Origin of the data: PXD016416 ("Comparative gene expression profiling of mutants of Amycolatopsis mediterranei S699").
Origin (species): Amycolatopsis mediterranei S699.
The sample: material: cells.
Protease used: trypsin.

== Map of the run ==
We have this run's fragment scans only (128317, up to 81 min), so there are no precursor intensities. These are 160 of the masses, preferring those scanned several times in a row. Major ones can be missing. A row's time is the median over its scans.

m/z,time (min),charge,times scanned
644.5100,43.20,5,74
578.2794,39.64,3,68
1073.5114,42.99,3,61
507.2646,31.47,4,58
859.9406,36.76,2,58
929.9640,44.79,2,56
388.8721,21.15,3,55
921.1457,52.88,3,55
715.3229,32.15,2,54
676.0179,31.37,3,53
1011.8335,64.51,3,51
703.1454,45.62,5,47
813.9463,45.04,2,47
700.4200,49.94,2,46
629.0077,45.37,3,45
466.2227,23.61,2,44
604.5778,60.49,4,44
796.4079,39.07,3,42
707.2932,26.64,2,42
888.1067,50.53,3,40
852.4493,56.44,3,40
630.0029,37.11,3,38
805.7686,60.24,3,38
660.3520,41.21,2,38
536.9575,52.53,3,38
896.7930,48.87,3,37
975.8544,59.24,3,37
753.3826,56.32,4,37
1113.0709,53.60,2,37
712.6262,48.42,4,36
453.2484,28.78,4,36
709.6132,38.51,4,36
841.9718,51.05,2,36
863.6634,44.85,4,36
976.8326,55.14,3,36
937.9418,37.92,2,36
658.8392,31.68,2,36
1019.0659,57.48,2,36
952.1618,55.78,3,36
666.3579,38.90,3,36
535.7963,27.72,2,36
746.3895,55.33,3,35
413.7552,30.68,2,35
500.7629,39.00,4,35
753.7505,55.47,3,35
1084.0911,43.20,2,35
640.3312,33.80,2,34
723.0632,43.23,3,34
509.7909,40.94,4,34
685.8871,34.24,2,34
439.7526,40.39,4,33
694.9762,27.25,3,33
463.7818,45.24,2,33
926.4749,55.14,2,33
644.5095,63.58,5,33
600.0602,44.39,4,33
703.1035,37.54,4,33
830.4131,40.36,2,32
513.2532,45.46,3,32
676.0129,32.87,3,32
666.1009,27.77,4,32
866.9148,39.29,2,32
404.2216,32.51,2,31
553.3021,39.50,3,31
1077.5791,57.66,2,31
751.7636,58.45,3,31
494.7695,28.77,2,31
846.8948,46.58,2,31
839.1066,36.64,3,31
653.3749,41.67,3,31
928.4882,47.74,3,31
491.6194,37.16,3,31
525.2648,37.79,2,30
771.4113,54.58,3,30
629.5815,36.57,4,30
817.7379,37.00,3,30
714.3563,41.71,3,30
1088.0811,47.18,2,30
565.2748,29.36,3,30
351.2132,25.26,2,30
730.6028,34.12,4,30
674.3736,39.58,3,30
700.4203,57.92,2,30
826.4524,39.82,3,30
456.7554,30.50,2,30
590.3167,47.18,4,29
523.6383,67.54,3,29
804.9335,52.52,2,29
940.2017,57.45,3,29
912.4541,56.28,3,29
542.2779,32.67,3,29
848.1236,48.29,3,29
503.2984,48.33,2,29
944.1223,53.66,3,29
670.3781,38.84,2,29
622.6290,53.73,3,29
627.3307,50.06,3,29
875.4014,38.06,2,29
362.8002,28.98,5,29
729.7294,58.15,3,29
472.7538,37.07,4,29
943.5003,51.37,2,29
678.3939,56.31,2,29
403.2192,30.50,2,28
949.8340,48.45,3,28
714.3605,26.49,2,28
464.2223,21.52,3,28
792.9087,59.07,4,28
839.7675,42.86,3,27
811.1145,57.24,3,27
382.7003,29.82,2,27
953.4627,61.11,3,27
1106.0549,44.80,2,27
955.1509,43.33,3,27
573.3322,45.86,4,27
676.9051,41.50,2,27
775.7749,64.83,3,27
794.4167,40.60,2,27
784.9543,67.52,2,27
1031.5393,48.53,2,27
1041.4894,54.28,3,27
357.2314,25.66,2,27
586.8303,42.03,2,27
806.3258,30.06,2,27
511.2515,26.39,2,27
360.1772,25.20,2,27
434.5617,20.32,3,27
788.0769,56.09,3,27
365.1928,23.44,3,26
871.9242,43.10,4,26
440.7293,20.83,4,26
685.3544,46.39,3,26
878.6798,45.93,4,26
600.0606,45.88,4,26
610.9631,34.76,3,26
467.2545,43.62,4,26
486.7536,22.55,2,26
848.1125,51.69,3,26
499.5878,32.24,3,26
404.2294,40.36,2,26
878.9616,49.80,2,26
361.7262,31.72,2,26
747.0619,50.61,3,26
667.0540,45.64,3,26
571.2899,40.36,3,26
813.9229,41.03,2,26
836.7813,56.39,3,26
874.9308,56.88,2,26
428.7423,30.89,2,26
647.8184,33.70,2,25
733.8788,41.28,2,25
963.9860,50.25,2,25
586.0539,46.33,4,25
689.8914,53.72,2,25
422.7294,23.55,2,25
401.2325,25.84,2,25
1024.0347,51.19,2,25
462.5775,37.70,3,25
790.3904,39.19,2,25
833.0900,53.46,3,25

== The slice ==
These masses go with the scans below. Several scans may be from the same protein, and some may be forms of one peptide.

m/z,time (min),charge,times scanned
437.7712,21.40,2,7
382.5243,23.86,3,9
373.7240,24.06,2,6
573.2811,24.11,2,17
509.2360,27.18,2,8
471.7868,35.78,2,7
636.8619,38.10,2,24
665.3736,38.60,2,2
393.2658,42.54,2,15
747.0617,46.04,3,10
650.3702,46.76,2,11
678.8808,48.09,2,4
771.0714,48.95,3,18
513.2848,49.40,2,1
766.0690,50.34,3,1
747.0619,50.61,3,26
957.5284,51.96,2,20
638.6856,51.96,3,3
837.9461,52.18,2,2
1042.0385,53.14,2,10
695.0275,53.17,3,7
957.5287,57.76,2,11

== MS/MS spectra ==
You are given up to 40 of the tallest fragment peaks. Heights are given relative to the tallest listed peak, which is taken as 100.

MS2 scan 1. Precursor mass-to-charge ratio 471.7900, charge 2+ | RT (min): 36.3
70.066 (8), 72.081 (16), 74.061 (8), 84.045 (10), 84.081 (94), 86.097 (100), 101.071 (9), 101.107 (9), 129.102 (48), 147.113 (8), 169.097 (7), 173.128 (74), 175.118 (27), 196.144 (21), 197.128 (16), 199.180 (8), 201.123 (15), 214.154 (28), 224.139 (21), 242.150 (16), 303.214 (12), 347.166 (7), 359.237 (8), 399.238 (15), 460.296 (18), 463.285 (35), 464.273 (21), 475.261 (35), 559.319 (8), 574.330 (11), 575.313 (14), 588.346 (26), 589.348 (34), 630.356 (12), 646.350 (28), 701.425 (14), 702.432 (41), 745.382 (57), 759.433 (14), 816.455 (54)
Putative peptide: QLIIGDRK, 99%
Source protein: ATP synthase subunit alpha (atpA, A0A9R0P570)
Interpreted peaks:
| m/z | ion |
|---|---|
| 84.045 | imm(Q-NH3) |
| 84.081 | imm(K-NH3) |
| 86.097 | imm(L/I) |
| 101.071 | a1 |
| 101.107 | imm(K) |
| 129.102 | y1-H2O |
| 147.113 | y1 |
| 214.154 | a2 |
| 224.139 | b2-H2O |
| 242.150 | b2 |
| 303.214 | y2 |
| 475.261 | y4 |
| 588.346 | y5 |
| 701.425 | y6 |
Likely co-fragmented peptide: KGLADTALR/2 at m/z 472.78, with y1 175.118, y3 359.237, y5 575.313, y6 646.350, y7 759.433, y8 816.455

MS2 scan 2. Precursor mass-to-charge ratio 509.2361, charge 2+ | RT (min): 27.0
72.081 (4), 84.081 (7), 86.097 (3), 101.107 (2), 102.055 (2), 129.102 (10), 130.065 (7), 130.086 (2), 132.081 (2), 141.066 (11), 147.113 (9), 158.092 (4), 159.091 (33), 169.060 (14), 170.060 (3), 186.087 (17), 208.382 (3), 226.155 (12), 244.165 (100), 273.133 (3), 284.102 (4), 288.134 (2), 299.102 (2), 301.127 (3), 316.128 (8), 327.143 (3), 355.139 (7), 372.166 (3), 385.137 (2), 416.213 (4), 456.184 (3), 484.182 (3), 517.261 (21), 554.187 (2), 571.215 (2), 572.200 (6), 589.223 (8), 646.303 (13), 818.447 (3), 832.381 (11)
Putative peptide: ANWETGDPK, 99%
Source protein: ATP synthase subunit alpha (atpA, A0A9R0P570)
Interpreted peaks:
| m/z | ion |
|---|---|
| 84.081 | imm(K-NH3) |
| 101.107 | imm(K) |
| 102.055 | imm(E) |
| 129.102 | y1-H2O |
| 130.086 | y1-NH3 |
| 147.113 | y1 |
| 158.092 | a2 |
| 159.091 | imm(W) |
| 169.060 | b2-NH3 |
| 186.087 | b2 |
| 226.155 | y2-H2O |
| 244.165 | y2 |
| 273.133 | int NW-CO |
| 288.134 | int WE-CO |
| 301.127 | int NW |
| 316.128 | int WE |
| 355.139 | b3-NH3 |
| 372.166 | b3 |
| 416.213 | y4 |
| 484.182 | b4-NH3 |
| 517.261 | y5 |
| 646.303 | y6 |
| 832.381 | y7 |

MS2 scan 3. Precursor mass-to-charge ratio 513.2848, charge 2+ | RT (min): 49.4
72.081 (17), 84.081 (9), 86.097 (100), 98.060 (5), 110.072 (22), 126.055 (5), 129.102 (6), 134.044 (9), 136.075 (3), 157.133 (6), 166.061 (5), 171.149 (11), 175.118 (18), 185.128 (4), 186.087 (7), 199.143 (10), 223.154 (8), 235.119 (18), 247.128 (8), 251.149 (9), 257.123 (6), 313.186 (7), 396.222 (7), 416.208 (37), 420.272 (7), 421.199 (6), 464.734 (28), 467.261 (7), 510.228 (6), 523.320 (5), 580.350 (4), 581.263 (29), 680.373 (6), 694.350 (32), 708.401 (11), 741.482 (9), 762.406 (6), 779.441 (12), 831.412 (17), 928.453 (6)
Putative peptide: VVNPLGQAID, 99%
Source protein: ATP synthase subunit alpha (atpA, A0A9R0P570)
Interpreted peaks:
| m/z | ion |
|---|---|
| 72.081 | imm(V) |
| 86.097 | imm(L/I) |
| 134.044 | y1 |
| 171.149 | a2 |
| 199.143 | b2 |
| 247.128 | y2 |
| 257.123 | int GQA |
| 313.186 | b3 |
| 396.222 | int PLGQ |
| 467.261 | int PLGQA |
| 523.320 | b5 |
| 708.401 | b7 |
| 762.406 | b8-NH3 |
| 779.441 | b8 |

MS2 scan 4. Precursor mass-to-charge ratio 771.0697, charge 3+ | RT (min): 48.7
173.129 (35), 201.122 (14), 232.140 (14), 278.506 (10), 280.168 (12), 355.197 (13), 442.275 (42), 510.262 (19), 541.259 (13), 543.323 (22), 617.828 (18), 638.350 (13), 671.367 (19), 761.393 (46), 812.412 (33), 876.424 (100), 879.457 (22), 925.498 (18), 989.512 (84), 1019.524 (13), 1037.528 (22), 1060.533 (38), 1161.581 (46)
Putative peptide: QPVSEPLQTGITAIDAM(+15.99)TPIGR, 99%
Source protein: ATP synthase subunit alpha (atpA, A0A9R0P570)
Interpreted peaks:
| m/z | ion |
|---|---|
| 232.140 | y2 |
| 442.275 | y4 |
| 541.259 | b5 |
| 543.323 | y5 |
| 761.393 | y7 |
| 876.424 | y8 |
| 879.457 | b8 |
| 989.512 | y9 |
| 1019.524 | b10-H2O |
| 1037.528 | b10 |
| 1060.533 | y10 |
| 1161.581 | y11 |

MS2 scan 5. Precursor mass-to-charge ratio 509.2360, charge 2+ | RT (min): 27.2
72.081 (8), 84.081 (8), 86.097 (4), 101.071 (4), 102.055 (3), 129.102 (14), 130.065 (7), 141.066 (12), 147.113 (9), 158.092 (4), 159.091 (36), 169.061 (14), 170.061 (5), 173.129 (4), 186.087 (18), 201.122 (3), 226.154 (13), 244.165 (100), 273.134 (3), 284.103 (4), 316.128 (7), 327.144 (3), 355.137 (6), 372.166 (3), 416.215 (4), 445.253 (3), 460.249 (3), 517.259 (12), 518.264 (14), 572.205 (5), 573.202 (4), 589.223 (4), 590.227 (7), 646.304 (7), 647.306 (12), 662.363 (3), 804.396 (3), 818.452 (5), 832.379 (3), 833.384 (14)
The same precursor as scan 2 and at about the same time. Recurring here: scan 2's b2, b3, y1, y2, y4, y5, y6 and y7.
Putative peptide: ANWETGDPK, 99%
Source protein: ATP synthase subunit alpha (atpA, A0A9R0P570)
Interpreted peaks:
| m/z | ion |
|---|---|
| 84.081 | imm(K-NH3) |
| 102.055 | imm(E) |
| 129.102 | y1-H2O |
| 147.113 | y1 |
| 158.092 | a2 |
| 159.091 | imm(W) |
| 169.061 | b2-NH3 |
| 186.087 | b2 |
| 226.154 | y2-H2O |
| 244.165 | y2 |
| 316.128 | int WE |
| 355.137 | b3-NH3 |
| 372.166 | b3 |
| 416.215 | y4 |
| 517.259 | y5 |
| 646.304 | y6 |
| 832.379 | y7 |

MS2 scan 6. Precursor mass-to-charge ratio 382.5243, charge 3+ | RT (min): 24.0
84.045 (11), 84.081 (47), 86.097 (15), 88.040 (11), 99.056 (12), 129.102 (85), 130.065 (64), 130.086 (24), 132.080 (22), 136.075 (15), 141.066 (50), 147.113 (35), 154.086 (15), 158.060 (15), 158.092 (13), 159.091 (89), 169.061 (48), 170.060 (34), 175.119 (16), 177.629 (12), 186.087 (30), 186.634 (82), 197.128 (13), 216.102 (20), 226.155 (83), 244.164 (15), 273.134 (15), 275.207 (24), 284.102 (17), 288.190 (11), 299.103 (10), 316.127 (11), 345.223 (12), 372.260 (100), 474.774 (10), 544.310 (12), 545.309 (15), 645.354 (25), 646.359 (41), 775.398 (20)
Relative to scan 2, this peptide measures about 128.09 Da heavier. Recurring here: scan 2's b2 and y1. Moved by the same mass: that scan's y2 to 372.260 (y3 here), y4 to 544.310 (y5 here), y5 to 645.354 (y6 here).
Putative peptide: ANWETGDPKK, 99%
Source protein: ATP synthase subunit alpha (atpA, A0A9R0P570)
Interpreted peaks:
| m/z | ion |
|---|---|
| 84.045 | imm(E-H2O) |
| 84.081 | imm(K-NH3) |
| 88.040 | imm(D) |
| 129.102 | y1-H2O |
| 130.086 | y1-NH3 |
| 147.113 | y1 |
| 158.092 | a2 |
| 159.091 | imm(W) |
| 169.061 | b2-NH3 |
| 186.087 | b2 |
| 186.634 | y3^2+ |
| 226.155 | int PK |
| 275.207 | y2 |
| 316.127 | int WE |
| 372.260 | y3 |
| 544.310 | y5 |
| 645.354 | y6 |

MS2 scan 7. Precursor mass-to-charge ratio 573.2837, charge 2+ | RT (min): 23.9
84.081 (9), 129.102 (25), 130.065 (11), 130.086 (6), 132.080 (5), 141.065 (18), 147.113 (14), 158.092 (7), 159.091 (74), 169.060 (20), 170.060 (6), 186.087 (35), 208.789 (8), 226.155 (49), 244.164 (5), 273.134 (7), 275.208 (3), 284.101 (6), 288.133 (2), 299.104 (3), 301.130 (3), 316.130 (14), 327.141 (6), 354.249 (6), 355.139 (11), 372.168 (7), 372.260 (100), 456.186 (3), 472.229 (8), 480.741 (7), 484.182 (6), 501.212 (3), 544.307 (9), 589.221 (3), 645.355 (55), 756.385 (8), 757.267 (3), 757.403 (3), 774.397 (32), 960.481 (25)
Same neutral mass as scan 6, in a different charge state and at about the same time. The peaks in common include that scan's b2, y1, y2, y3, y5 and y6.
Putative peptide: ANWETGDPKK, 99%
Source protein: ATP synthase subunit alpha (atpA, A0A9R0P570)
Interpreted peaks:
| m/z | ion |
|---|---|
| 84.081 | imm(K-NH3) |
| 129.102 | y1-H2O |
| 130.086 | y1-NH3 |
| 147.113 | y1 |
| 158.092 | a2 |
| 159.091 | imm(W) |
| 169.060 | b2-NH3 |
| 186.087 | b2 |
| 226.155 | int PK |
| 273.134 | int NW-CO |
| 275.208 | y2 |
| 288.133 | int WE-CO |
| 301.130 | int NW |
| 316.130 | int WE |
| 354.249 | y3-H2O |
| 355.139 | b3-NH3 |
| 372.168 | b3 |
| 372.260 | y3 |
| 472.229 | y8-NH3^2+ |
| 480.741 | y8^2+ |
| 484.182 | b4-NH3 |
| 501.212 | b4 |
| 544.307 | y5 |
| 645.355 | y6 |
| 756.385 | y7-H2O |
| 774.397 | y7 |
| 960.481 | y8 |

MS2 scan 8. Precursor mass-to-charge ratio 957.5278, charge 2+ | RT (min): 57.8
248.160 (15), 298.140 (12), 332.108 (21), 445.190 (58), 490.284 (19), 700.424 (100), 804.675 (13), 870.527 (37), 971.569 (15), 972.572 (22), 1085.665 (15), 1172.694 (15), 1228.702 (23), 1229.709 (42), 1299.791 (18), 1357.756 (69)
Putative peptide: LSDELGAGSLTGLPIIETK, 90%
Source protein: ATP synthase subunit alpha (atpA, A0A9R0P570)
Interpreted peaks:
| m/z | ion |
|---|---|
| 248.160 | y2 |
| 298.140 | b3-H2O |
| 332.108 | int SDE |
| 445.190 | b4 |
| 490.284 | y4 |
| 700.424 | y6 |
| 870.527 | y8 |
| 971.569 | y9 |
| 1228.702 | y12 |

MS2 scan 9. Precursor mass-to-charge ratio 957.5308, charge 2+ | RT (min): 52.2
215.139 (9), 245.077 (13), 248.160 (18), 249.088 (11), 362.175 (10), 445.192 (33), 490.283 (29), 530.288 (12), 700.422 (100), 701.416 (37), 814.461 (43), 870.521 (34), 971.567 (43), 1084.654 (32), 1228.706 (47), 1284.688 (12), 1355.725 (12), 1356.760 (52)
Same precursor as scan 8, but 6 min earlier. Recurring here: scan 8's b4, y2, y4, y6, y8, y9 and y12.
Putative peptide: LSDELGAGSLTGLPIIETK, 90%
Source protein: ATP synthase subunit alpha (atpA, A0A9R0P570)
Interpreted peaks:
| m/z | ion |
|---|---|
| 215.139 | int LT |
| 245.077 | int DE |
| 248.160 | y2 |
| 445.192 | b4 |
| 490.283 | y4 |
| 700.422 | y6 |
| 870.521 | y8 |
| 971.567 | y9 |
| 1084.654 | y10 |
| 1228.706 | y12 |
| 1356.760 | y14 |

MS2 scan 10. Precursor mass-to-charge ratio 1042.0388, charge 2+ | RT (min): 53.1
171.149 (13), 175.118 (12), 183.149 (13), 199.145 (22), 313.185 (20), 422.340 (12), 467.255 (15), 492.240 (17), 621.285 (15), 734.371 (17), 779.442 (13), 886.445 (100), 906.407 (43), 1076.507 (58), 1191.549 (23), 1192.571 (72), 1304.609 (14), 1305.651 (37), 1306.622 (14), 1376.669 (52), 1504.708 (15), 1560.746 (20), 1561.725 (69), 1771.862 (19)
Compared with scan 3, the neutral mass is about 1057.51 Da heavier. Shared peaks include that scan's b2, b3 and b8. Shifted by that mass: that scan's y1 to 1191.549 (y11 here), y2 to 1304.609 (y12 here).
Putative peptide: VVNPLGQAIDGLGDIETTDR, 99%
Source protein: ATP synthase subunit alpha (atpA, A0A9R0P570)
Interpreted peaks:
| m/z | ion |
|---|---|
| 171.149 | a2 |
| 175.118 | y1 |
| 199.145 | b2 |
| 313.185 | b3 |
| 492.240 | y4 |
| 621.285 | y5 |
| 734.371 | y6 |
| 779.442 | b8 |
| 906.407 | y8 |
| 1076.507 | y10 |
| 1191.549 | y11 |
| 1304.609 | y12 |
| 1560.746 | y15 |

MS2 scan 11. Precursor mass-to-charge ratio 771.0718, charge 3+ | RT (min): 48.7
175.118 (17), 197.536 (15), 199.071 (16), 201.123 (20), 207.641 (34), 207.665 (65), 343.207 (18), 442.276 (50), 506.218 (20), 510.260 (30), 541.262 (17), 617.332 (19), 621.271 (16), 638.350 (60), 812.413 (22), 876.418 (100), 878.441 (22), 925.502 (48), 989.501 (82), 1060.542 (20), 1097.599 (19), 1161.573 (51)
The same precursor as scan 4 and at about the same time. Shared peaks include scan 4's b5, y4, y8, y9, y10 and y11.
Putative peptide: QPVSEPLQTGITAIDAM(+15.99)TPIGR, 90%
Source protein: ATP synthase subunit alpha (atpA, A0A9R0P570)
Interpreted peaks:
| m/z | ion |
|---|---|
| 175.118 | y1 |
| 442.276 | y4 |
| 541.262 | b5 |
| 876.418 | y8 |
| 925.502 | y9-CH4SO |
| 989.501 | y9 |
| 1060.542 | y10 |
| 1161.573 | y11 |

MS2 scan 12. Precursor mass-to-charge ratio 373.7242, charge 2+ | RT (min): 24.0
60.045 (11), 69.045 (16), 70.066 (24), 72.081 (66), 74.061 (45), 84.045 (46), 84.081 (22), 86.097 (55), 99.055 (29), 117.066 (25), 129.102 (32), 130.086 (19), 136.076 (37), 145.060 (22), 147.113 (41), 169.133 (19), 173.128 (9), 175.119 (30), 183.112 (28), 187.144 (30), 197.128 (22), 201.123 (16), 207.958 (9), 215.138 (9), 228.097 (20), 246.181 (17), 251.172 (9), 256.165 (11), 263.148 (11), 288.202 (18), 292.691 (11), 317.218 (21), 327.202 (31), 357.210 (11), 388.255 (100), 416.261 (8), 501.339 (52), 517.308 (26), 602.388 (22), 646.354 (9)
Putative peptide: GSTIAAVK, 99%
Source protein: ATP synthase subunit alpha (atpA, A0A9R0P570)
Interpreted peaks:
| m/z | ion |
|---|---|
| 60.045 | imm(S) |
| 72.081 | imm(V) |
| 74.061 | imm(T) |
| 84.081 | imm(K-NH3) |
| 86.097 | imm(L/I) |
| 117.066 | a2 |
| 129.102 | y1-H2O |
| 130.086 | y1-NH3 |
| 145.060 | b2 |
| 147.113 | y1 |
| 187.144 | int TI-CO |
| 197.128 | int TI-H2O |
| 215.138 | int TI |
| 228.097 | b3-H2O |
| 246.181 | y2 |
| 251.172 | y5^2+ |
| 256.165 | int IAA |
| 292.691 | y6-H2O^2+ |
| 317.218 | y3 |
| 357.210 | int TIAA |
| 388.255 | y4 |
| 501.339 | y5 |
| 602.388 | y6 |

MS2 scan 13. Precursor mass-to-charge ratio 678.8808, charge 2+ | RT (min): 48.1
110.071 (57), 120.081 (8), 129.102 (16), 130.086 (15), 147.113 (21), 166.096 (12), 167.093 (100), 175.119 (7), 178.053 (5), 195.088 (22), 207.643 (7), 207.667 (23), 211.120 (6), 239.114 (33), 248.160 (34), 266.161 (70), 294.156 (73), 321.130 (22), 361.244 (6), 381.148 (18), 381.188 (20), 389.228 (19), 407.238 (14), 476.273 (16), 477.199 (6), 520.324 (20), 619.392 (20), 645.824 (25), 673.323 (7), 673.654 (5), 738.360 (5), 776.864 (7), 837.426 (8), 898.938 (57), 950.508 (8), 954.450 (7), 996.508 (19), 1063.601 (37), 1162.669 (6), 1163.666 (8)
Putative peptide: H(+57.02)VLIVFDDLTK, 65%; alternatively (+57.02)-HVLIVFDDLTK, 25%
The doubt is over which residue is modified.
Source protein: ATP synthase subunit alpha (atpA, A0A9R0P570)
Interpreted peaks (best match):
| m/z | ion |
|---|---|
| 110.071 | imm(H) |
| 120.081 | imm(F) |
| 129.102 | y1-H2O |
| 130.086 | y1-NH3 |
| 147.113 | y1 |
| 167.093 | a1 |
| 248.160 | y2 |
| 266.161 | a2 |
| 294.156 | b2 |
| 361.244 | y3 |
| 389.228 | b3-H2O |
| 407.238 | b3 |
| 476.273 | y4 |
| 477.199 | int VFDD |
| 520.324 | b4 |
| 619.392 | b5 |
| 738.360 | y6 |
| 837.426 | y7 |
| 950.508 | y8 |
| 996.508 | b8 |
| 1063.601 | y9 |
| 1162.669 | y10 |
| 1163.666 | y10 isotope |

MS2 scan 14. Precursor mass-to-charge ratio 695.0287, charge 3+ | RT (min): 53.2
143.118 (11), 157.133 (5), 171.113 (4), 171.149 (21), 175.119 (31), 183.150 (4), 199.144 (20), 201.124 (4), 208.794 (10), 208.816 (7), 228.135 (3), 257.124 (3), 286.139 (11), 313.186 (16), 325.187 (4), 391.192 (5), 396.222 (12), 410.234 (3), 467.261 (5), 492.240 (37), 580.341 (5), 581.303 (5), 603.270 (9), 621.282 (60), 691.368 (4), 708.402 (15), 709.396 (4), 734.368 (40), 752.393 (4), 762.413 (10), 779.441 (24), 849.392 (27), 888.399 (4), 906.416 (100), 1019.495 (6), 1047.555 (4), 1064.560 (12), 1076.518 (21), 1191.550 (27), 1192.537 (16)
Same neutral mass as scan 10, at another charge and at about the same time. Recurring here: scan 10's b8, y1, y4, y5, y6, y8, y10 and y11.
Putative peptide: VVNPLGQAIDGLGDIETTDR, 99%
Source protein: ATP synthase subunit alpha (atpA, A0A9R0P570)
Interpreted peaks:
| m/z | ion |
|---|---|
| 143.118 | int LG-CO |
| 171.113 | int LG |
| 171.149 | a2 |
| 175.119 | y1 |
| 199.144 | b2 |
| 228.135 | int GLG |
| 257.124 | int GQA |
| 286.139 | int IDG |
| 313.186 | b3 |
| 325.187 | int NPL |
| 391.192 | y3 |
| 396.222 | int PLGQ |
| 410.234 | b4 |
| 467.261 | int PLGQA |
| 492.240 | y4 |
| 580.341 | b6 |
| 603.270 | y5-H2O |
| 621.282 | y5 |
| 691.368 | b7-NH3 |
| 708.402 | b7 |
| 734.368 | y6 |
| 762.413 | b8-NH3 |
| 779.441 | b8 |
| 849.392 | y7 |
| 888.399 | y8-H2O |
| 906.416 | y8 |
| 1019.495 | y9 |
| 1047.555 | b11-NH3 |
| 1064.560 | b11 |
| 1076.518 | y10 |
| 1191.550 | y11 |

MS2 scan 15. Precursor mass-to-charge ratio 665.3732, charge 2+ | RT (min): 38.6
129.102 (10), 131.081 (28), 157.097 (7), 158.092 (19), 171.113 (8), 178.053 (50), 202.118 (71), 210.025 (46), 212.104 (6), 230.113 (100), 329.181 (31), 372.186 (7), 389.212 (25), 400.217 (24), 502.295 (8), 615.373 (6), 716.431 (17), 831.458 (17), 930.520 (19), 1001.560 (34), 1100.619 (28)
Putative peptide: (+57.02)-TAVAVDTIINQK, 70%
Source protein: ATP synthase subunit alpha (atpA, A0A9R0P570), if the peptide is right
Interpreted peaks:
| m/z | ion |
|---|---|
| 129.102 | y1-H2O |
| 131.081 | a1 |
| 171.113 | int AV |
| 202.118 | a2 |
| 212.104 | b2-H2O |
| 230.113 | b2 |
| 329.181 | b3 |
| 372.186 | y3-NH3 |
| 389.212 | y3 |
| 400.217 | b4 |
| 502.295 | y4 |
| 615.373 | y5 |
| 716.431 | y6 |
| 831.458 | y7 |
| 930.520 | y8 |
| 1001.560 | y9 |
| 1100.619 | y10 |

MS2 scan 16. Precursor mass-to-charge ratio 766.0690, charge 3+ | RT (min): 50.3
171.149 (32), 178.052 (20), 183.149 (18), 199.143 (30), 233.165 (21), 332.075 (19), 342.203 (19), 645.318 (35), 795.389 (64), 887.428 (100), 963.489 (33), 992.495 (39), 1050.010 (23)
Putative peptide: VVNPLGQAIDGLGD(+57.02)IETTDRR, 10%; alternatively VVNPLGQAIDGLGDIETTD(+57.02)RR, 10%; alternatively VVNPLGQAIDGLGDIE(+57.02)TTDRR, 10%
The doubt is over which residue is modified.
Source protein: ATP synthase subunit alpha (atpA, A0A9R0P570), if the peptide is right
Interpreted peaks (best match):
| m/z | ion |
|---|---|
| 171.149 | a2 |
| 199.143 | b2 |
| 645.318 | y11^2+ |
| 887.428 | y16^2+ |
| 992.495 | y18^2+ |

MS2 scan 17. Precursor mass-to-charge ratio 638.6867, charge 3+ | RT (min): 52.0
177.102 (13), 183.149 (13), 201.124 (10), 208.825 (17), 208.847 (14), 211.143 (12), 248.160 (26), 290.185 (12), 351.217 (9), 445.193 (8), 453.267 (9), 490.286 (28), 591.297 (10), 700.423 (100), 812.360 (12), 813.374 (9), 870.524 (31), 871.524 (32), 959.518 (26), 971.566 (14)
The same neutral mass as scan 8, in a different charge state, but 6 min earlier. Recurring here: that scan's b4, y2, y4, y6, y8 and y9.
Putative peptide: LSDELGAGSLTGLPIIETK, 90%
Source protein: ATP synthase subunit alpha (atpA, A0A9R0P570)
Interpreted peaks:
| m/z | ion |
|---|---|
| 183.149 | int LP-CO |
| 201.124 | b2 |
| 211.143 | int LP |
| 248.160 | y2 |
| 445.193 | b4 |
| 453.267 | int PIIE |
| 490.286 | y4 |
| 700.423 | y6 |
| 870.524 | y8 |
| 871.524 | y8 isotope |
| 971.566 | y9 |

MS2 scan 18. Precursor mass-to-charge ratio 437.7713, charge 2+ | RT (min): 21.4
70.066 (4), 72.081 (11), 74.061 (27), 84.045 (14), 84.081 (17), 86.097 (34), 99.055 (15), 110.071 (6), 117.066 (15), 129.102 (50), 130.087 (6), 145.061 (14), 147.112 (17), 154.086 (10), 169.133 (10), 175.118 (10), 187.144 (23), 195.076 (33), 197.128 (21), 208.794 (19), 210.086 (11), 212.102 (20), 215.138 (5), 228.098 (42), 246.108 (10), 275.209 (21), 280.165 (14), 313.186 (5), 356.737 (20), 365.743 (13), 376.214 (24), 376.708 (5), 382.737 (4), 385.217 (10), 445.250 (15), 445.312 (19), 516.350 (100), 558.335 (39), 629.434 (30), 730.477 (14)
Against scan 12, this peptide measures about 128.09 Da heavier. Shared peaks include that scan's b2 and y1. Shifted by that mass: scan 12's y3 to 445.312 (y4 here), y4 to 516.350 (y5 here), y5 to 629.434 (y6 here), y6 to 730.477 (y7 here).
Putative peptide: GSTIAAVKK, 99%
Source protein: ATP synthase subunit alpha (atpA, A0A9R0P570)
Interpreted peaks:
| m/z | ion |
|---|---|
| 72.081 | imm(V) |
| 74.061 | imm(T) |
| 84.081 | imm(K-NH3) |
| 86.097 | imm(L/I) |
| 117.066 | a2 |
| 129.102 | y1-H2O |
| 130.087 | y1-NH3 |
| 145.061 | b2 |
| 147.112 | y1 |
| 187.144 | int TI-CO |
| 197.128 | int TI-H2O |
| 215.138 | int TI |
| 228.098 | b3-H2O |
| 246.108 | b3 |
| 275.209 | y2 |
| 356.737 | y7-H2O^2+ |
| 365.743 | y7^2+ |
| 445.312 | y4 |
| 516.350 | y5 |
| 629.434 | y6 |
| 730.477 | y7 |

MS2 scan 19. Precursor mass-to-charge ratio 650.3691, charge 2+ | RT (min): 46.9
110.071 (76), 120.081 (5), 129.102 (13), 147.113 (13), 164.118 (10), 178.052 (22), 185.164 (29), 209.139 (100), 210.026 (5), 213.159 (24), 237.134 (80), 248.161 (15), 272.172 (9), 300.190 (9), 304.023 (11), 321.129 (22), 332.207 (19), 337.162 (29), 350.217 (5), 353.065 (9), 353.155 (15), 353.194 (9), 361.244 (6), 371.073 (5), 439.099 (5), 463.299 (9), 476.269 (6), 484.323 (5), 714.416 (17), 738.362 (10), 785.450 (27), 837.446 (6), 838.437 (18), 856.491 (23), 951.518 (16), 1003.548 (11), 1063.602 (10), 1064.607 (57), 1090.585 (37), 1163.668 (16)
Putative peptide: HVLIVFDDLTK, 99%
Source protein: ATP synthase subunit alpha (atpA, A0A9R0P570)
Interpreted peaks:
| m/z | ion |
|---|---|
| 110.071 | imm(H) |
| 120.081 | imm(F) |
| 129.102 | y1-H2O |
| 147.113 | y1 |
| 185.164 | int VL-CO |
| 209.139 | a2 |
| 213.159 | int VL |
| 237.134 | b2 |
| 248.161 | y2 |
| 332.207 | b3-H2O |
| 350.217 | b3 |
| 361.244 | y3 |
| 463.299 | b4 |
| 476.269 | y4 |
| 738.362 | y6 |
| 837.446 | y7 |
| 1063.602 | y9 |

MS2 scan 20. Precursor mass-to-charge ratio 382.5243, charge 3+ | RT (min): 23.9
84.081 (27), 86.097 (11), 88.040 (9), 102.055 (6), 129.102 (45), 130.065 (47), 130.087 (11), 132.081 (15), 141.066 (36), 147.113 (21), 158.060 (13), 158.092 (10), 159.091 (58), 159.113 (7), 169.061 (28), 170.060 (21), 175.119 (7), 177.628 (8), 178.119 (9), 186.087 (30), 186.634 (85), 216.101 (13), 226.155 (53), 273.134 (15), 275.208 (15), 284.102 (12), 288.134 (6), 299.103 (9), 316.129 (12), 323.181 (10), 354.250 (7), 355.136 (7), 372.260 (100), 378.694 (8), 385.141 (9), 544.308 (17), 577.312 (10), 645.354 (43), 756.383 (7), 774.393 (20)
Same precursor as scan 6 and at about the same time. Recurring here: that scan's b2, y1, y2, y3, y3^2+, y5 and y6.
Putative peptide: ANWETGDPKK, 99%
Source protein: ATP synthase subunit alpha (atpA, A0A9R0P570)
Interpreted peaks:
| m/z | ion |
|---|---|
| 84.081 | imm(K-NH3) |
| 88.040 | imm(D) |
| 102.055 | imm(E) |
| 129.102 | y1-H2O |
| 130.087 | y1-NH3 |
| 147.113 | y1 |
| 158.092 | a2 |
| 159.091 | imm(W) |
| 169.061 | b2-NH3 |
| 178.119 | y3-NH3^2+ |
| 186.087 | b2 |
| 186.634 | y3^2+ |
| 226.155 | int PK |
| 275.208 | y2 |
| 288.134 | int WE-CO |
| 316.129 | int WE |
| 323.181 | y6^2+ |
| 354.250 | y3-H2O |
| 355.136 | b3-NH3 |
| 372.260 | y3 |
| 378.694 | y7-H2O^2+ |
| 544.308 | y5 |
| 645.354 | y6 |
| 756.383 | y7-H2O |
| 774.393 | y7 |

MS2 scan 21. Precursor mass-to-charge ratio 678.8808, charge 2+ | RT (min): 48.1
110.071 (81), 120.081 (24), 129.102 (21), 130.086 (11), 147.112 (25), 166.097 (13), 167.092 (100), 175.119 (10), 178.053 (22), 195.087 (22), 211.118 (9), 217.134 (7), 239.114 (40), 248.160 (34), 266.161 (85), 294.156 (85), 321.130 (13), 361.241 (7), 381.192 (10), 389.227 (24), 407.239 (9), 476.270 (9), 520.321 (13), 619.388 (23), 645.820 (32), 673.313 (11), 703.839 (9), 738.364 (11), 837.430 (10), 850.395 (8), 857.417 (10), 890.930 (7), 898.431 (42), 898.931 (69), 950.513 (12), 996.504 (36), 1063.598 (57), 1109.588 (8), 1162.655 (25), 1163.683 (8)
Relative to scan 19, this peptide measures about 57.02 Da heavier. Recurring here: scan 19's y1, y2, y3, y4, y6, y7 and y9. Moved by the same mass: that scan's b2 to 294.156, b3 to 407.239, b4 to 520.321.
Putative peptide: H(+57.02)VLIVFDDLTK, 75%; alternatively (+57.02)-HVLIVFDDLTK, 10%
The doubt is over which residue is modified.
Source protein: ATP synthase subunit alpha (atpA, A0A9R0P570)
Interpreted peaks (best match):
| m/z | ion |
|---|---|
| 110.071 | imm(H) |
| 120.081 | imm(F) |
| 129.102 | y1-H2O |
| 130.086 | y1-NH3 |
| 147.112 | y1 |
| 167.092 | a1 |
| 248.160 | y2 |
| 266.161 | a2 |
| 294.156 | b2 |
| 361.241 | y3 |
| 389.227 | b3-H2O |
| 407.239 | b3 |
| 476.270 | y4 |
| 520.321 | b4 |
| 619.388 | b5 |
| 738.364 | y6 |
| 837.430 | y7 |
| 950.513 | y8 |
| 996.504 | b8 |
| 1063.598 | y9 |
| 1109.588 | b9 |
| 1162.655 | y10 |

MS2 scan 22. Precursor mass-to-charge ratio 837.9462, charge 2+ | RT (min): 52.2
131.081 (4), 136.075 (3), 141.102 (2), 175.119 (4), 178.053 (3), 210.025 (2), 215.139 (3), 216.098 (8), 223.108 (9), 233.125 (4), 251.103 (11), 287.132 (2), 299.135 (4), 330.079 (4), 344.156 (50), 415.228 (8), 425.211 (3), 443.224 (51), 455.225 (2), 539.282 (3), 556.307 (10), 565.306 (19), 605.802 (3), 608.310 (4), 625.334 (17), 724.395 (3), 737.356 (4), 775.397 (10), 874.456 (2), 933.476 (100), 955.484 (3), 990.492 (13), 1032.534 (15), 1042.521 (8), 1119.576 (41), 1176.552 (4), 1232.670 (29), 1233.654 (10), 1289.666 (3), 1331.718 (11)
Putative peptide: (+57.02)-TGQVLSVPVGDGYLGR, 70%
Source protein: ATP synthase subunit alpha (atpA, A0A9R0P570), if the peptide is right
Interpreted peaks:
| m/z | ion |
|---|---|
| 131.081 | a1 |
| 136.075 | imm(Y) |
| 175.119 | y1 |
| 216.098 | b2 |
| 344.156 | b3 |
| 415.228 | a4 |
| 425.211 | b4-H2O |
| 443.224 | b4 |
| 539.282 | b5-NH3 |
| 556.307 | b5 |
| 565.306 | y5 |
| 625.334 | b6-H2O |
| 724.395 | b7-H2O |
| 737.356 | y7 |
| 933.476 | y9 |
| 1119.576 | y11 |
| 1232.670 | y12 |
| 1331.718 | y13 |

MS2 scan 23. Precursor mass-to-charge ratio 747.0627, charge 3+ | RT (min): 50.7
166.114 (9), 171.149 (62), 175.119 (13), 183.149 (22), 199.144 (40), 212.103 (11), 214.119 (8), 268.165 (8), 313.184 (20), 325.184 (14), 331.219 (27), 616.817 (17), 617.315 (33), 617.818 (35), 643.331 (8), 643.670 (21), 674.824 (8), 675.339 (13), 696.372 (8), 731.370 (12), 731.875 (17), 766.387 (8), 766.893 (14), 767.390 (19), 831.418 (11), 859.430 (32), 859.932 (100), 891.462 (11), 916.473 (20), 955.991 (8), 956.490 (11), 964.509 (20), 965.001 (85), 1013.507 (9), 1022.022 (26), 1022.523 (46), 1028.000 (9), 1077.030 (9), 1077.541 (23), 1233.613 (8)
Compared with scan 14, this peptide measures about 156.10 Da heavier. The peaks in common include that scan's b2, b3 and y1.
Putative peptide: VVNPLGQAIDGLGDIETTDRR, 90%
Source protein: ATP synthase subunit alpha (atpA, A0A9R0P570)
Interpreted peaks:
| m/z | ion |
|---|---|
| 166.114 | y2^2+ |
| 171.149 | a2 |
| 175.119 | y1 |
| 199.144 | b2 |
| 268.165 | int PLG |
| 313.184 | b3 |
| 325.184 | int NPL |
| 331.219 | y2 |
| 616.817 | y11^2+ |
| 766.387 | y14^2+ |
| 766.893 | y14^2+ isotope |
| 767.390 | y14^2+ 2nd isotope |

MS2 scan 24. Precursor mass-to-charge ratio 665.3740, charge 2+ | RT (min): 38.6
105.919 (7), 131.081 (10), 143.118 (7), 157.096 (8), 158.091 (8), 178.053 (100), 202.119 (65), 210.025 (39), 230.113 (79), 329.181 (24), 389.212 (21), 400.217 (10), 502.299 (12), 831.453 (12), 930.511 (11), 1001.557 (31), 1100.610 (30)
Putative peptide: (+57.02)-TAVAVDTIINQK, 60%
Source protein: ATP synthase subunit alpha (atpA, A0A9R0P570), if the peptide is right
Interpreted peaks:
| m/z | ion |
|---|---|
| 131.081 | a1 |
| 202.119 | a2 |
| 230.113 | b2 |
| 329.181 | b3 |
| 389.212 | y3 |
| 400.217 | b4 |
| 502.299 | y4 |
| 831.453 | y7 |
| 930.511 | y8 |
| 1001.557 | y9 |

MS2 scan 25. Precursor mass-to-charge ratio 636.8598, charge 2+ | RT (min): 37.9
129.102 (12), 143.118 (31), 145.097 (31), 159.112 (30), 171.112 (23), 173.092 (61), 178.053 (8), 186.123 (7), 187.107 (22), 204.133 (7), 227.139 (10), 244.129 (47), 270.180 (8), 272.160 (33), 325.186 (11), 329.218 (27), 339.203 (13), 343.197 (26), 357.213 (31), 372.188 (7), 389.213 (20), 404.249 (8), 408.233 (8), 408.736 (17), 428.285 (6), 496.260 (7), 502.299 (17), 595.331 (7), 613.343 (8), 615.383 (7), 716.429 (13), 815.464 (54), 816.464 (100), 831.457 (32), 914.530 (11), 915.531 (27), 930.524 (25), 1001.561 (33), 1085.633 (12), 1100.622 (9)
Putative peptide: TAVAVDTIINQK, 99%
Source protein: ATP synthase subunit alpha (atpA, A0A9R0P570)
Interpreted peaks:
| m/z | ion |
|---|---|
| 129.102 | y1-H2O |
| 145.097 | a2 |
| 173.092 | b2 |
| 270.180 | int VAV |
| 272.160 | b3 |
| 325.186 | b4-H2O |
| 343.197 | b4 |
| 372.188 | y3-NH3 |
| 389.213 | y3 |
| 502.299 | y4 |
| 615.383 | y5 |
| 716.429 | y6 |
| 831.457 | y7 |
| 930.524 | y8 |
| 1001.561 | y9 |
| 1100.622 | y10 |
Likely co-fragmented peptide: SVGIVPGGTVTVGK/2 at m/z 635.87, with b2 187.107, y2 204.133, b3 244.129, b4 357.213, y4 404.249, y9 815.464, y10 914.530

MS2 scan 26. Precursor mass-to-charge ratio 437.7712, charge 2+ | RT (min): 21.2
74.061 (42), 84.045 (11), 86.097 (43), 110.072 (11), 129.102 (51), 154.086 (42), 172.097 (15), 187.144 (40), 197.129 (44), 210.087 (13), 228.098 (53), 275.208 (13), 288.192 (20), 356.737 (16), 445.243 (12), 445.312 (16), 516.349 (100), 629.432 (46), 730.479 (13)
The same precursor as scan 18 and at about the same time. The peaks in common include that scan's y2, y4, y5, y6 and y7.
Putative peptide: GSTIAAVKK, 99%
Source protein: ATP synthase subunit alpha (atpA, A0A9R0P570)
Interpreted peaks:
| m/z | ion |
|---|---|
| 74.061 | imm(T) |
| 86.097 | imm(L/I) |
| 129.102 | y1-H2O |
| 228.098 | b3-H2O |
| 275.208 | y2 |
| 356.737 | y7-H2O^2+ |
| 445.312 | y4 |
| 516.349 | y5 |
| 629.432 | y6 |
| 730.479 | y7 |

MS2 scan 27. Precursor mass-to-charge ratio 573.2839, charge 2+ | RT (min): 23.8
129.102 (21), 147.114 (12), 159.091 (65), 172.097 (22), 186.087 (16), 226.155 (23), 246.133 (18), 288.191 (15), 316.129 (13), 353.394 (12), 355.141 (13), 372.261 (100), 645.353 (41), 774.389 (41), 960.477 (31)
The same precursor as scan 7 and at about the same time. Shared peaks include that scan's b2, y1, y3, y6, y7 and y8.
Putative peptide: ANWETGDPKK, 99%
Source protein: ATP synthase subunit alpha (atpA, A0A9R0P570)
Interpreted peaks:
| m/z | ion |
|---|---|
| 129.102 | y1-H2O |
| 147.114 | y1 |
| 159.091 | imm(W) |
| 186.087 | b2 |
| 226.155 | int PK |
| 316.129 | int WE |
| 355.141 | b3-NH3 |
| 372.261 | y3 |
| 645.353 | y6 |
| 774.389 | y7 |
| 960.477 | y8 |

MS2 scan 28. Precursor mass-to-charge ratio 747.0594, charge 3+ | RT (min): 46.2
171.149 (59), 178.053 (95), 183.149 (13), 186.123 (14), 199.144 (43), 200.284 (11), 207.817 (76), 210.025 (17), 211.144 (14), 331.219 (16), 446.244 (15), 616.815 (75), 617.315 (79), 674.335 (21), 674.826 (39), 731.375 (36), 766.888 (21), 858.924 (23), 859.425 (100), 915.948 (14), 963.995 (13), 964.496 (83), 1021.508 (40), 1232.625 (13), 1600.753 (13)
Same precursor as scan 23, but 4 min earlier. Shared peaks include that scan's b2, y2 and y11^2+.
Putative peptide: VVNPLGQAIDGLGDIETTDRR, 90%
Source protein: ATP synthase subunit alpha (atpA, A0A9R0P570)
Interpreted peaks:
| m/z | ion |
|---|---|
| 171.149 | a2 |
| 199.144 | b2 |
| 331.219 | y2 |
| 446.244 | y3 |
| 616.815 | y11^2+ |
| 617.315 | y11^2+ isotope |
| 674.335 | y12^2+ |
| 858.924 | y16^2+ |
| 963.995 | y18^2+ |
| 1232.625 | y11 |

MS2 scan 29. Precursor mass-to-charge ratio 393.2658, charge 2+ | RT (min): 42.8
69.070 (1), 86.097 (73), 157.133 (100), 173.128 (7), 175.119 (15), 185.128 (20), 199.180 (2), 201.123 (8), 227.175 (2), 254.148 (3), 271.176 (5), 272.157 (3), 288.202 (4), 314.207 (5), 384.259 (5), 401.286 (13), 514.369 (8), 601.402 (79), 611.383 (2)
Putative peptide: AISLLLR, 99%
Source protein: ATP synthase subunit alpha (atpA, A0A9R0P570)
Interpreted peaks:
| m/z | ion |
|---|---|
| 86.097 | imm(L/I) |
| 157.133 | a2 |
| 173.128 | int IS-CO |
| 175.119 | y1 |
| 185.128 | b2 |
| 199.180 | int LL-CO |
| 201.123 | int IS |
| 227.175 | int LL |
| 254.148 | b3-H2O |
| 271.176 | y2-NH3 |
| 272.157 | b3 |
| 288.202 | y2 |
| 314.207 | int ISL |
| 384.259 | p-H2O^2+ |
| 401.286 | y3 |
| 514.369 | y4 |
| 601.402 | y5 |

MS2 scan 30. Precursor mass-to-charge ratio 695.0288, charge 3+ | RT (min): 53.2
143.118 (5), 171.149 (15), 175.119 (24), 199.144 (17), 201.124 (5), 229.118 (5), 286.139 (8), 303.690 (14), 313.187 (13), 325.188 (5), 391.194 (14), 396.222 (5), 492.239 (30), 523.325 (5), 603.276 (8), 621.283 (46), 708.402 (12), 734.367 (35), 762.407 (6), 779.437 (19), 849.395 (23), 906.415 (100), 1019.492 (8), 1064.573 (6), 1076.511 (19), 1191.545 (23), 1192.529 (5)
The same precursor as scan 14 and at about the same time. Recurring here: that scan's y4, y5, y6, y7, y8, y9, y10 and y11.
Putative peptide: VVNPLGQAIDGLGDIETTDR, 99%
Source protein: ATP synthase subunit alpha (atpA, A0A9R0P570)
Interpreted peaks:
| m/z | ion |
|---|---|
| 171.149 | a2 |
| 175.119 | y1 |
| 199.144 | b2 |
| 201.124 | int ID-CO |
| 229.118 | int ID |
| 286.139 | int IDG |
| 313.187 | b3 |
| 325.188 | int NPL |
| 391.194 | y3 |
| 396.222 | int PLGQ |
| 492.239 | y4 |
| 523.325 | b5 |
| 603.276 | y5-H2O |
| 621.283 | y5 |
| 708.402 | b7 |
| 734.367 | y6 |
| 762.407 | b8-NH3 |
| 779.437 | b8 |
| 849.395 | y7 |
| 906.415 | y8 |
| 1019.492 | y9 |
| 1064.573 | b11 |
| 1076.511 | y10 |
| 1191.545 | y11 |

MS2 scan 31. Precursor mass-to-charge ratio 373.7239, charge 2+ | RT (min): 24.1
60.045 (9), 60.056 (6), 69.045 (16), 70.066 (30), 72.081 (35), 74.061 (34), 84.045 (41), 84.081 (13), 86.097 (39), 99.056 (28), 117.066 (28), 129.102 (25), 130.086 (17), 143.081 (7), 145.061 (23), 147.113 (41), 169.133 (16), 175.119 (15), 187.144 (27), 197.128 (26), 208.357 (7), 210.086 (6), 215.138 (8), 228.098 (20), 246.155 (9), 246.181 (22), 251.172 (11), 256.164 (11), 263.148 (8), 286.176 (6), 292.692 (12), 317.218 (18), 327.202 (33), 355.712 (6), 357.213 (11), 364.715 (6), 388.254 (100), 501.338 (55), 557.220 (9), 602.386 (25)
The same precursor as scan 12 and at about the same time. Shared peaks include that scan's b2, y1, y2, y3, y4, y5, y5^2+ and y6.
Putative peptide: GSTIAAVK, 99%
Source protein: ATP synthase subunit alpha (atpA, A0A9R0P570)
Interpreted peaks:
| m/z | ion |
|---|---|
| 60.045 | imm(S) |
| 72.081 | imm(V) |
| 74.061 | imm(T) |
| 84.081 | imm(K-NH3) |
| 86.097 | imm(L/I) |
| 117.066 | a2 |
| 129.102 | y1-H2O |
| 130.086 | y1-NH3 |
| 143.081 | int AA |
| 145.061 | b2 |
| 147.113 | y1 |
| 187.144 | int TI-CO |
| 197.128 | int TI-H2O |
| 215.138 | int TI |
| 228.098 | b3-H2O |
| 246.181 | y2 |
| 251.172 | y5^2+ |
| 256.164 | int IAA |
| 286.176 | int TIA |
| 292.692 | y6-H2O^2+ |
| 317.218 | y3 |
| 357.213 | int TIAA |
| 364.715 | p-H2O^2+ |
| 388.254 | y4 |
| 501.338 | y5 |
| 602.386 | y6 |

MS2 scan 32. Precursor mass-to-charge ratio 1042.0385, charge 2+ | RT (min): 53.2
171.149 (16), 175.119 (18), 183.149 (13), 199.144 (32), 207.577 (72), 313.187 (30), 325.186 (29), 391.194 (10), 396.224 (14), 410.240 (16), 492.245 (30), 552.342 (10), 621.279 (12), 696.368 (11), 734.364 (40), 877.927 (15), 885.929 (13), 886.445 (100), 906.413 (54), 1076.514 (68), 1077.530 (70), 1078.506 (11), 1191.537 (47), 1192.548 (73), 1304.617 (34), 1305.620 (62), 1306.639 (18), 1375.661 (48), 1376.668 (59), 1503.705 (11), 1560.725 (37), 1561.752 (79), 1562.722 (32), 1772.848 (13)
Same precursor as scan 10 and at about the same time. Shared peaks include scan 10's y4, y5, y6, y8, y10, y11, y12 and y15.
Putative peptide: VVNPLGQAIDGLGDIETTDR, 99%
Source protein: ATP synthase subunit alpha (atpA, A0A9R0P570)
Interpreted peaks:
| m/z | ion |
|---|---|
| 171.149 | a2 |
| 175.119 | y1 |
| 199.144 | b2 |
| 313.187 | b3 |
| 325.186 | int NPL |
| 391.194 | y3 |
| 396.224 | int PLGQ |
| 410.240 | b4 |
| 492.245 | y4 |
| 621.279 | y5 |
| 734.364 | y6 |
| 885.929 | y17^2+ |
| 906.413 | y8 |
| 1076.514 | y10 |
| 1191.537 | y11 |
| 1304.617 | y12 |
| 1375.661 | y13 |
| 1376.668 | y13 isotope |
| 1503.705 | y14 |
| 1560.725 | y15 |

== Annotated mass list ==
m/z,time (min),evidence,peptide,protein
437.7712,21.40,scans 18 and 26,GSTIAAVKK,atpA
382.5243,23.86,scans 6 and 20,ANWETGDPKK,atpA
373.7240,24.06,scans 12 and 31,GSTIAAVK,atpA
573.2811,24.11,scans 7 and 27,ANWETGDPKK,atpA
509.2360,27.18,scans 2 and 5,ANWETGDPK,atpA
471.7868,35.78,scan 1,QLIIGDRK,atpA
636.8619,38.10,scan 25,TAVAVDTIINQK,atpA
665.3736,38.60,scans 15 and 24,(+57.02)-TAVAVDTIINQK (uncertain),"atpA, if the peptide is right"
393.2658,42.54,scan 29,AISLLLR,atpA
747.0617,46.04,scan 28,VVNPLGQAIDGLGDIETTDRR,atpA
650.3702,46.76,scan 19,HVLIVFDDLTK,atpA
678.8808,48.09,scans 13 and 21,H(+57.02)VLIVFDDLTK (site uncertain),atpA
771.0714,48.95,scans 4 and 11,QPVSEPLQTGITAIDAM(+15.99)TPIGR,atpA
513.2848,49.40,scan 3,VVNPLGQAID,atpA
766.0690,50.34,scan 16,VVNPLGQAIDGLGD(+57.02)IETTDRR (only a guess),"atpA, if the peptide is right"
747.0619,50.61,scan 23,VVNPLGQAIDGLGDIETTDRR,atpA
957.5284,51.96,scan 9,LSDELGAGSLTGLPIIETK,atpA
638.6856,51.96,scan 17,LSDELGAGSLTGLPIIETK,atpA
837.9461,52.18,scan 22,(+57.02)-TGQVLSVPVGDGYLGR (uncertain),"atpA, if the peptide is right"
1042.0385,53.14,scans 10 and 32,VVNPLGQAIDGLGDIETTDR,atpA
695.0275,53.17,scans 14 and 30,VVNPLGQAIDGLGDIETTDR,atpA
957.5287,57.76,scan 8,LSDELGAGSLTGLPIIETK,atpA

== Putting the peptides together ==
- Scans 1, 2, 3, 4, 5, 6, 7, 8, 9, 10, 11, 12, 13, 14, 17, 18, 19, 20, 21, 23, 25, 26, 27, 28, 29, 30, 31 and 32: 13 peptides of ATP synthase subunit alpha (atpA, A0A9R0P570). These scans cover residues 110-130, 143-164, 168-175, 179-200, 213-221, 266-276, 283-289 and 315-333 of its 546 residues. Scans 15, 16, 22 and 24 may belong here too.